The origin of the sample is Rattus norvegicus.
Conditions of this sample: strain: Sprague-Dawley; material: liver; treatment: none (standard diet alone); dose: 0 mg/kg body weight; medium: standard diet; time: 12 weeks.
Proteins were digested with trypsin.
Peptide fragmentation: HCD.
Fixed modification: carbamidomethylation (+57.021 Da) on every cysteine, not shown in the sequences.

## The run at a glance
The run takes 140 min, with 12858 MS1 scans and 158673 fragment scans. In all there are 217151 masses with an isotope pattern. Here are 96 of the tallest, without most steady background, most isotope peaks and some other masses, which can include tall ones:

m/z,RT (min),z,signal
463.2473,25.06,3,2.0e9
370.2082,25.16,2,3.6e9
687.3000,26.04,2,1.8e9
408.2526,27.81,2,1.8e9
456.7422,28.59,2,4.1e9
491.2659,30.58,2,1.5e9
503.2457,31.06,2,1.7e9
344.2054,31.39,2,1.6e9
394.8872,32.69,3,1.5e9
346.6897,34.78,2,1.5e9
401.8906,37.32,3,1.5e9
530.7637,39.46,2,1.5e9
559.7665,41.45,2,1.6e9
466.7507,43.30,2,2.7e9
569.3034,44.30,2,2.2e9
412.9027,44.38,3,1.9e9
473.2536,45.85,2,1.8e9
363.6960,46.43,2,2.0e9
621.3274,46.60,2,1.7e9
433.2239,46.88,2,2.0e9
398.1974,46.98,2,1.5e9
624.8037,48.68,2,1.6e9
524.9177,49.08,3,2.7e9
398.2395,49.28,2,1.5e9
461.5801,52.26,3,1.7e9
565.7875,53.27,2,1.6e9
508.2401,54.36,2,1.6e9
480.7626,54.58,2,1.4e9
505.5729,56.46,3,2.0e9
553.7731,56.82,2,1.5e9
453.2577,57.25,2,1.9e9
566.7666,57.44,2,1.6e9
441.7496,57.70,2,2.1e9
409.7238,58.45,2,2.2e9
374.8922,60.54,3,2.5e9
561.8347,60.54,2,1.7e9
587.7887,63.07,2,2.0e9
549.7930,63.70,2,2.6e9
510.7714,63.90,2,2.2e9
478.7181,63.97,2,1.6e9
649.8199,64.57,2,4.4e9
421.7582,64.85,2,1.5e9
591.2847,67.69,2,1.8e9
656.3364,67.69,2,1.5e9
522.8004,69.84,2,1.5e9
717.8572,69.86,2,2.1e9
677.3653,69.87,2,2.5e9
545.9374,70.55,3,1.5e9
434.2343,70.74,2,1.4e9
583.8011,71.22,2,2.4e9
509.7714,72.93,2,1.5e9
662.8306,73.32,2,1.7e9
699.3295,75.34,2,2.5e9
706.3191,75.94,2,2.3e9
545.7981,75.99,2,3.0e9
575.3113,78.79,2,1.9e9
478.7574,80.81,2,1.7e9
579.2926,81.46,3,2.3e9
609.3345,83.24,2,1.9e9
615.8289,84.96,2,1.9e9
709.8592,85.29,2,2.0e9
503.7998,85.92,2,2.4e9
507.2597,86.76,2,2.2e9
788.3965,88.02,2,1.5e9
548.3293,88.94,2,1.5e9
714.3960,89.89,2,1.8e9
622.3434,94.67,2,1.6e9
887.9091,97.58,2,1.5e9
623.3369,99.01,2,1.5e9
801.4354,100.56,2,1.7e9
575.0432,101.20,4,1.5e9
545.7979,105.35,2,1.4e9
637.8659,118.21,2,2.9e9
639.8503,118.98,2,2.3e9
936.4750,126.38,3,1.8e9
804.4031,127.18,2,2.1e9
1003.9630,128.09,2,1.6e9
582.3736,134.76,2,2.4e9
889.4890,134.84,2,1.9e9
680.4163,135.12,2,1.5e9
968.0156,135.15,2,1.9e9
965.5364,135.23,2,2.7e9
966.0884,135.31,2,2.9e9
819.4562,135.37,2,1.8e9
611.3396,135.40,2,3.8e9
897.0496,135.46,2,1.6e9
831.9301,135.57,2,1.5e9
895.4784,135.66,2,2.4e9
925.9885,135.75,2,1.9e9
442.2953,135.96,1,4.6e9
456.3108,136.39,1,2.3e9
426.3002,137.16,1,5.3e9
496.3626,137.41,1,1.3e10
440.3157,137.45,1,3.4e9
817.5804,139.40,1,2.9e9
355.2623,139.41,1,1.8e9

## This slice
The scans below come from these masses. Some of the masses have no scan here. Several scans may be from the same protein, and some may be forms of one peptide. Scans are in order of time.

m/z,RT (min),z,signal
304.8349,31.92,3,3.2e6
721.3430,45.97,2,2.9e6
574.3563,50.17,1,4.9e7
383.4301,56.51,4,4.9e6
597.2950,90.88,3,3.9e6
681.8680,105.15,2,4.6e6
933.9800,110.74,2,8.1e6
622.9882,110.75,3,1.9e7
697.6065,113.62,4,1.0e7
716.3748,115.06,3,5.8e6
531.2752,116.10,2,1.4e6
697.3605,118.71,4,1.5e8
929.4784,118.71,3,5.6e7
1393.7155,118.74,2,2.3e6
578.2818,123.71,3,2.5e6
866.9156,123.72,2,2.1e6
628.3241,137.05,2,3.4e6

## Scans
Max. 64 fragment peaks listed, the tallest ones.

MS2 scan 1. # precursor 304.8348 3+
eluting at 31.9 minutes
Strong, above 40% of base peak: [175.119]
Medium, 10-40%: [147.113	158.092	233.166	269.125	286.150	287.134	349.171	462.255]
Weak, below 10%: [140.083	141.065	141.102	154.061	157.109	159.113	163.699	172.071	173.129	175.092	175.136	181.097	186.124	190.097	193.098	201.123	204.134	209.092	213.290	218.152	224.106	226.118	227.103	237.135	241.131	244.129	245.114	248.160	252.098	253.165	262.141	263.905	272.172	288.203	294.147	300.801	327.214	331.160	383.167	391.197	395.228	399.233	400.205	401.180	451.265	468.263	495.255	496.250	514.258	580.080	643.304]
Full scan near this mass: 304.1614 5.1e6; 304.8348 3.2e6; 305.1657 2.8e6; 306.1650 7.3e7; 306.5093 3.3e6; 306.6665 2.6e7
Ranking:
1. LRED(-h2o)LER 80%
2. LREDLE(-h2o)R 5%
Fragment annotation (best match): {"y1-H2O": 157.11, "y1-NH3": 158.09, "y1": 175.12, "b2-NH3": 253.17, "y2-H2O": 286.15, "y2-NH3": 287.13, "RED(-h2o) internal": 383.17, "y6-H2O++": 391.20, "b3": 399.23, "y6++": 400.21, "b4": 496.25, "y4": 514.26, "y5": 643.30}

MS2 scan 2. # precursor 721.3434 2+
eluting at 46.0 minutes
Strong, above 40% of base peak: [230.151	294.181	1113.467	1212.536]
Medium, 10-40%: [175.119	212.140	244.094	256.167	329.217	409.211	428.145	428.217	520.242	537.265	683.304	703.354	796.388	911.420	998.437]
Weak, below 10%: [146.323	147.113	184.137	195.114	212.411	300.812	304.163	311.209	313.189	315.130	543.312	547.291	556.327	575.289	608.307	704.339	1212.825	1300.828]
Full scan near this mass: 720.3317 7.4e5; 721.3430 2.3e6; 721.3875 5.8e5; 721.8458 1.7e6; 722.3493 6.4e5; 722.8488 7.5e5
Ranking:
1. TKVDSDLYSEER 99%
Fragment annotation: {"y1": 175.12, "b2-H2O": 212.14, "b2": 230.15, "y2": 304.16, "b3-H2O": 311.21, "b3": 329.22, "y4": 520.24, "y5": 683.30, "y6": 796.39, "y7": 911.42, "y8": 998.44, "y9": 1113.47, "y10": 1212.54}

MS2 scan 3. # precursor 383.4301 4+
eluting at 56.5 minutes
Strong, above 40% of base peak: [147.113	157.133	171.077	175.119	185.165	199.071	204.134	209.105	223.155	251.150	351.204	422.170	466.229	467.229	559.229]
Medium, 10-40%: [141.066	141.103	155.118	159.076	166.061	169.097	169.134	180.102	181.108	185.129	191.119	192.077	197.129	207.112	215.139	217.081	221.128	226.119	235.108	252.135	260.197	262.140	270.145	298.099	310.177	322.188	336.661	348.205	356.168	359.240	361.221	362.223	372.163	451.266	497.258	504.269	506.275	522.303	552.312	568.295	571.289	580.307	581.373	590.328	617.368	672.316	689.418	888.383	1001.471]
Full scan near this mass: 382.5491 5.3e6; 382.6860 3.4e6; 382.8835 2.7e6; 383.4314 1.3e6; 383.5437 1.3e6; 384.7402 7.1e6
Ranking:
1. ESADVGTVETTMYK 35%
2. another sequence or form 65%
Fragment annotation: {"y1": 147.11, "b2-H2O": 199.07, "b2": 217.08, "y2": 310.18, "b6": 559.23, "b9": 888.38}

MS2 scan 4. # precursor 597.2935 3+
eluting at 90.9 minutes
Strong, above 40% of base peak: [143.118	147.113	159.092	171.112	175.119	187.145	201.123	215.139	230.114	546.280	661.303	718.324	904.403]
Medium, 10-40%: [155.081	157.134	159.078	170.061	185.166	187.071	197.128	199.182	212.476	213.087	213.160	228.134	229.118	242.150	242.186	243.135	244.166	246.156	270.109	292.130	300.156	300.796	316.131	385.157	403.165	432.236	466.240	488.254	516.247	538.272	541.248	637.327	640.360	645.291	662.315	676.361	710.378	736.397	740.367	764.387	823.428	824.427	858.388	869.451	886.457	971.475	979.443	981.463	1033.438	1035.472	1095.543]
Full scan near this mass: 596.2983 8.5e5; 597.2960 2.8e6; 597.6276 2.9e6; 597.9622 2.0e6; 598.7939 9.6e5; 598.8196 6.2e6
Ranking:
1. LKPGTM(ox)IEWGN(deam)NWAR 70%
2. LKP(ox)GTMIEWGN(deam)NWAR 25%
Fragment annotation (best match): {"Imm-W": 159.09, "y1": 175.12, "b2": 242.19, "y2": 246.16, "PGTM(ox) internal": 403.17, "y3": 432.24, "PGTM(ox)I internal": 516.25, "y4": 546.28, "PGTM(ox)IE internal": 645.29, "y5": 661.30, "y6": 718.32, "b8-NH3": 869.45, "b8": 886.46, "y7": 904.40, "y8": 1033.44}

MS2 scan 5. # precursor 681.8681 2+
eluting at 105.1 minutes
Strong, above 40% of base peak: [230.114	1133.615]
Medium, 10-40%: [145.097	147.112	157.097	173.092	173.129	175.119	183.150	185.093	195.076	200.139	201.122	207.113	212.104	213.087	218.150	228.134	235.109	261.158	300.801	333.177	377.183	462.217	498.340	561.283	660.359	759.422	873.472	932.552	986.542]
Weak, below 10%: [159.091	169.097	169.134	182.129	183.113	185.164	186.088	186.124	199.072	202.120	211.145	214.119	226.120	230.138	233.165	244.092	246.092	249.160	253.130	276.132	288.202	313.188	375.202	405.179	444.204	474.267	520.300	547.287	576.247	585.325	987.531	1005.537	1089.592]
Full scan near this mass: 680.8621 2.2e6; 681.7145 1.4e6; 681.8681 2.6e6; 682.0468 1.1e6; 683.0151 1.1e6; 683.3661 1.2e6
Ranking:
1. TQFLNVVVEDAK 99%
Fragment annotation: {"y1": 147.11, "NV-CO internal": 186.12, "y2-H2O": 200.14, "y2-NH3": 201.12, "a2": 202.12, "b2-H2O": 212.10, "b2-NH3": 213.09, "NV internal": 214.12, "y2": 218.15, "LN internal": 228.13, "b2": 230.11, "FL-CO internal": 233.17, "FL internal": 261.16, "QF internal": 276.13, "NVV internal": 313.19, "y3": 333.18, "FLN internal": 375.20, "b3": 377.18, "y4-H2O": 444.20, "y4": 462.22, "FLNV internal": 474.27, "y5": 561.28, "y6": 660.36, "y7": 759.42, "y8": 873.47, "y9": 986.54, "y10": 1133.62}

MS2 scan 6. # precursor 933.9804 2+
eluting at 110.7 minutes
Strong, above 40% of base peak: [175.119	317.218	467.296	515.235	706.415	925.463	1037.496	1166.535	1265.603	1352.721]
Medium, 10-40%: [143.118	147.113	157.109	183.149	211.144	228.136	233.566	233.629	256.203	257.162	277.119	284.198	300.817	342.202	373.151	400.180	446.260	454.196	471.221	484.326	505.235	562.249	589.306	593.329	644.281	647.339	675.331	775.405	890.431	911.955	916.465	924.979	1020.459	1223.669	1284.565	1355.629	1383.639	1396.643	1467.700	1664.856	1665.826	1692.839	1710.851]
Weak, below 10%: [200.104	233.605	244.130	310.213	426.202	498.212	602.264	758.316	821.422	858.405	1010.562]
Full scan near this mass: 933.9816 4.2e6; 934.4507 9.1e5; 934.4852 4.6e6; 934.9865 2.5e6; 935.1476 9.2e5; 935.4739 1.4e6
Ranking:
1. RGWDENVYYTVPLVR 99%
Fragment annotation: {"y1-H2O": 157.11, "y1": 175.12, "y2-NH3": 257.16, "VPL internal": 310.21, "VYY internal": 426.20, "y4-NH3": 467.30, "y4": 484.33, "b4-NH3": 498.21, "b4": 515.24, "b5": 644.28, "b6": 758.32, "precursor-H2O++": 924.98, "precursor-NH3++": 925.46, "y8": 1010.56, "b8": 1020.46, "y10": 1223.67, "b10": 1284.57, "y11": 1352.72, "b11": 1383.64, "b14": 1692.84, "y14": 1710.85}

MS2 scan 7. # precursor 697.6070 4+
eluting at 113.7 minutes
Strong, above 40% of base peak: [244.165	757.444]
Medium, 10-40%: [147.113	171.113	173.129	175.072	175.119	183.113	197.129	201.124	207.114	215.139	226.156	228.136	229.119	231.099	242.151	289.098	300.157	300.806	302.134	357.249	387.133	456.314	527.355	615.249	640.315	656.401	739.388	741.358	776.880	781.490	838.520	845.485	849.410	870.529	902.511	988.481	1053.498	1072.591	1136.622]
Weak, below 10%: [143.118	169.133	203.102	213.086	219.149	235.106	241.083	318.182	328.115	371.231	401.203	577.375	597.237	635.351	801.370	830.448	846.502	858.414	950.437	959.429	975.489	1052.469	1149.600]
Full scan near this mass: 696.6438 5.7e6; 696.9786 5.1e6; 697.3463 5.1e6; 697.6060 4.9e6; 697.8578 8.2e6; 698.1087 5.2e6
Ranking:
1. IQFHNVKPECLDAYN(deam)SLTEAVLPK 95%
Fragment annotation: {"AV-CO internal": 143.12, "y1": 147.11, "AV internal": 171.11, "SL-CO internal": 173.13, "SL-H2O internal": 183.11, "LT-H2O internal": 197.13, "SL internal": 201.12, "TE-CO internal": 203.10, "AY-CO internal": 207.11, "TE-H2O internal": 213.09, "LT internal": 215.14, "y2-H2O": 226.16, "LD internal": 229.12, "TE internal": 231.10, "AY internal": 235.11, "b2": 242.15, "y2": 244.17, "LDA internal": 300.16, "TEA internal": 302.13, "y3": 357.25, "PEC internal": 387.13, "TEAV internal": 401.20, "y4": 456.31, "y5": 527.36, "b5": 640.32, "y6": 656.40, "b6": 739.39, "b12++": 741.36, "y7": 757.44, "b13++": 776.88, "b14++": 858.41, "y8": 870.53, "b16-H2O++": 950.44, "y10": 1072.59}

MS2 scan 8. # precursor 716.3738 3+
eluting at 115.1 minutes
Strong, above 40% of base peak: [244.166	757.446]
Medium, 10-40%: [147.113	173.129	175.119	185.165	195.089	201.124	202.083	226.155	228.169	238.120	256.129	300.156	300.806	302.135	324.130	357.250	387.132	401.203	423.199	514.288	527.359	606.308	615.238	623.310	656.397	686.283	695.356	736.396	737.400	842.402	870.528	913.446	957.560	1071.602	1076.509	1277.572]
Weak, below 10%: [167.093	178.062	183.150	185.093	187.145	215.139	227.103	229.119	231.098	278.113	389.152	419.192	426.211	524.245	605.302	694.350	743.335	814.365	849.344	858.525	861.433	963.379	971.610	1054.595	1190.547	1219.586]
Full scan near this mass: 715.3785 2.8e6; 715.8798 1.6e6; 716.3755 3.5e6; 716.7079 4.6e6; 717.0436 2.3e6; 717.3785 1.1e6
Compared with scan 7, the neutral mass is about 640.30 Da lighter. Shared peaks include that scan's y1, y2, y3, y5, y6, y7 and y8.
Ranking:
1. VKPECLDAYNSLTEAVLPK 99%
Fragment annotation: {"y1": 147.11, "SL-CO internal": 173.13, "LT-CO internal": 187.15, "SL internal": 201.12, "NS internal": 202.08, "LT internal": 215.14, "y2-H2O": 226.16, "PE internal": 227.10, "b2": 228.17, "LD internal": 229.12, "TE internal": 231.10, "y2": 244.17, "YN internal": 278.11, "LDA internal": 300.16, "TEA internal": 302.14, "y3": 357.25, "PEC internal": 387.13, "CLD internal": 389.15, "TEAV internal": 401.20, "y5": 527.36, "y6": 656.40, "PECLDA internal": 686.28, "y7": 757.45, "b7": 842.40, "y8": 870.53, "b8": 913.45, "y9": 957.56, "y10": 1071.60, "b9": 1076.51, "b10": 1190.55, "b11": 1277.57}

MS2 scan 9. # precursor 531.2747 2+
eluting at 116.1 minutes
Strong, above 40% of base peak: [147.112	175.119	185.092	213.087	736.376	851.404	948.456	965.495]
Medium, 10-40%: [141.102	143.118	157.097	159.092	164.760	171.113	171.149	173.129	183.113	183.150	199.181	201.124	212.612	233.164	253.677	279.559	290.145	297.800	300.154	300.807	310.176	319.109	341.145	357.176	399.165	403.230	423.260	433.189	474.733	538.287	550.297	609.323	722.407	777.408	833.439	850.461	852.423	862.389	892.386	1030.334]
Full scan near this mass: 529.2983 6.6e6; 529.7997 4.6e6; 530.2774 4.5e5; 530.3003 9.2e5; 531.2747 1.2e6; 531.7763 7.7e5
Ranking:
1. IPDWFLDR 99%
Fragment annotation: {"Imm-W": 159.09, "y1": 175.12, "a2": 183.15, "y2": 290.15, "PDW internal": 399.17, "y3": 403.23, "y7++": 474.73, "y4": 550.30, "y5": 736.38, "y6": 851.40, "y7": 948.46}

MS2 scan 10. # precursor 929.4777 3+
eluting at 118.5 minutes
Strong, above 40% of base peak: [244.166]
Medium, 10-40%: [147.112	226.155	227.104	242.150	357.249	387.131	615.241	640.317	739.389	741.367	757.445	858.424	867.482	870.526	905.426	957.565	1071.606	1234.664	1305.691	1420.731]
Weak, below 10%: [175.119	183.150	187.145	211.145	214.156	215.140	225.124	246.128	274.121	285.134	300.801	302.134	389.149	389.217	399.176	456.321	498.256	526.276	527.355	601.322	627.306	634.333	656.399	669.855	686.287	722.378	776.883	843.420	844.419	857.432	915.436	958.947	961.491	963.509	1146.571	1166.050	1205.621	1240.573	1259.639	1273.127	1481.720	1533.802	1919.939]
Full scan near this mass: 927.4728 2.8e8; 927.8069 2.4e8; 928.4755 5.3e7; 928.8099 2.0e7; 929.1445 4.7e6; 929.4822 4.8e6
Relative to scan 7, this peptide measures about 0.99 Da lighter. The peaks in common include scan 7's y1, y2, y3, y4, y5, y6, y7 and y8. Moved by the same mass: scan 7's y10 to 1071.61.
Ranking:
1. IQFHNVKPECLDAYNSLTEAVLPK 99%
Fragment annotation: {"y1": 147.11, "LP-CO internal": 183.15, "LT-CO internal": 187.15, "LP internal": 211.15, "a2": 214.16, "LT internal": 215.14, "b2-NH3": 225.12, "y2-H2O": 226.16, "PE internal": 227.10, "b2": 242.15, "y2": 244.17, "CL-CO internal": 246.13, "CL internal": 274.12, "FH internal": 285.13, "TEA internal": 302.13, "y3": 357.25, "PEC internal": 387.13, "CLD internal": 389.15, "b3": 389.22, "FHN internal": 399.18, "y4": 456.32, "b4": 526.28, "y5": 527.36, "PECLD internal": 615.24, "b10++": 627.31, "b5": 640.32, "y6": 656.40, "b6": 739.39, "b12++": 741.37, "y7": 757.45, "b13++": 776.88, "b14++": 858.42, "b7": 867.48, "y8": 870.53, "b15++": 915.44, "y9": 957.57, "b16++": 958.95, "y10": 1071.61, "b20++": 1166.05, "y11": 1234.66, "y22++": 1273.13, "y12": 1305.69, "y13": 1420.73, "b12": 1481.72, "y14": 1533.80, "y17": 1919.94}

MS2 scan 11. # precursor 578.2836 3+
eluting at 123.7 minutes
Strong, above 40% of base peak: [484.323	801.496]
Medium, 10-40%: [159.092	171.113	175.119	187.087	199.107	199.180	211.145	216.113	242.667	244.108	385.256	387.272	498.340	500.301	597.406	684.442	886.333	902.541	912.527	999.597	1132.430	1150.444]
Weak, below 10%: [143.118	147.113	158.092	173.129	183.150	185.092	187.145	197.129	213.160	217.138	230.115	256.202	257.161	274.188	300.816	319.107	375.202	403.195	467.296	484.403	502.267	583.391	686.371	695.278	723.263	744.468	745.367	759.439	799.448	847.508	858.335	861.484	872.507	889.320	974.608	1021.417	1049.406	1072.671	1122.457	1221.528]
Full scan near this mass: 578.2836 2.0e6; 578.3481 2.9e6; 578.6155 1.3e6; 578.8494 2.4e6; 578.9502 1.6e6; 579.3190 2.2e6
Against scan 6, the neutral mass is about 134.12 Da lighter. Shared peaks include that scan's y1 and y4. Moved by the same mass: scan 6's b8 to 886.33 (b7 here), b10 to 1150.44 (b9 here).
Ranking:
1. GWDENVYYTVPLVR + a sodium ion in place of a proton (+21.982 Da) (site open) 90%
Fragment annotation: {"y1-NH3": 158.09, "Imm-W": 159.09, "y1": 175.12, "PL-CO internal": 183.15, "VP internal": 197.13, "PL internal": 211.15, "LV internal": 213.16, "a2": 216.11, "y4++": 242.67, "b2": 244.11, "y2-NH3": 257.16, "y2": 274.19, "y3": 387.27, "y4-NH3": 467.30, "y4": 484.32, "y5": 583.39, "y6": 684.44, "a6": 695.28, "b6": 723.26, "y12++": 745.37, "y7": 847.51, "a7": 858.34, "b7": 886.33, "b8": 1049.41, "a9": 1122.46, "b9-H2O": 1132.43, "b9": 1150.44}

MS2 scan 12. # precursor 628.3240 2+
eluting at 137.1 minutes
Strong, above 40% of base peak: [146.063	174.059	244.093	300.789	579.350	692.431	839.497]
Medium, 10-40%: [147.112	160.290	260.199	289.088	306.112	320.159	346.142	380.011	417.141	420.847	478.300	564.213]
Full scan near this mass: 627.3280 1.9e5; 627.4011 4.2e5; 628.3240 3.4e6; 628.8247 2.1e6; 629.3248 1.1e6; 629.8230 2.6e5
Ranking:
1. (ac)-MDQFITAFLK 99%
Fragment annotation: {"a1": 146.06, "y1": 147.11, "b1": 174.06, "DQ internal": 244.09, "y2": 260.20, "b2": 289.09, "TAF internal": 320.16, "b3": 417.14, "y4": 478.30, "b4": 564.21, "y5": 579.35, "y6": 692.43, "y7": 839.50}

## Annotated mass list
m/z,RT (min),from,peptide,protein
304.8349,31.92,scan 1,LRED(-h2o)LER (site uncertain),Rps18
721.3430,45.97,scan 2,TKVDSDLYSEER,Ifi47
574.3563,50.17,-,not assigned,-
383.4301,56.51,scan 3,ESADVGTVETTMYK (only a guess),"Ifi47, if the peptide is right"
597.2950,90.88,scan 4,LKPGTM(ox)IEWGN(deam)NWAR (site uncertain),Nipsnap1
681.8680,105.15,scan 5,TQFLNVVVEDAK,Ifi47
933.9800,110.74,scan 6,RGWDENVYYTVPLVR,Nipsnap1
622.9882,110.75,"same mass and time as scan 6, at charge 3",RGWDENVYYTVPLVR,Nipsnap1
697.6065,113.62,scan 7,IQFHNVKPECLDAYN(deam)SLTEAVLPK,Nipsnap1
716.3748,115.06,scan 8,VKPECLDAYNSLTEAVLPK,Nipsnap1
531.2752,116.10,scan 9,IPDWFLDR,Rps18 (or a close relative)
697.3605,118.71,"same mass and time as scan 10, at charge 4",IQFHNVKPECLDAYNSLTEAVLPK,Nipsnap1
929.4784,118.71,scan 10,IQFHNVKPECLDAYNSLTEAVLPK,Nipsnap1
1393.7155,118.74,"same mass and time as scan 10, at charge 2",IQFHNVKPECLDAYNSLTEAVLPK,Nipsnap1
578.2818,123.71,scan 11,"GWDENVYYTVPLVR and a sodium ion in place of a proton (+21.982 Da), position not fixed by the fragments",Nipsnap1
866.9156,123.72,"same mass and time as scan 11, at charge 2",GWDENVYYTVPLVR with a sodium ion in place of a proton (+21.982 Da) (unlocalised),Nipsnap1
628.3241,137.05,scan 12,(ac)-MDQFITAFLK,Ifi47

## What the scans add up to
- Scans 1 and 9: 2 peptides of Small ribosomal subunit protein uS13 (Rps18, P62271). These scans cover residues 79-86 and 107-113 of its 152 residues. 1 of the peptides could also come from a close relative.
- Scans 2, 5 and 12: 3 peptides of Interferon gamma inducible protein, isoform CRA_a (Ifi47, A6HDU9). These scans cover residues 13-22, 200-211 and 409-420 of its 432 residues. Scan 3 may belong here too.
- Scans 4, 6, 7, 8, 10 and 11: 5 peptides of Nipsnap homolog 1 (Nipsnap1, A0A8I6ALY8). These scans cover residues 104-127, 222-236 and 284-298 of its 314 residues.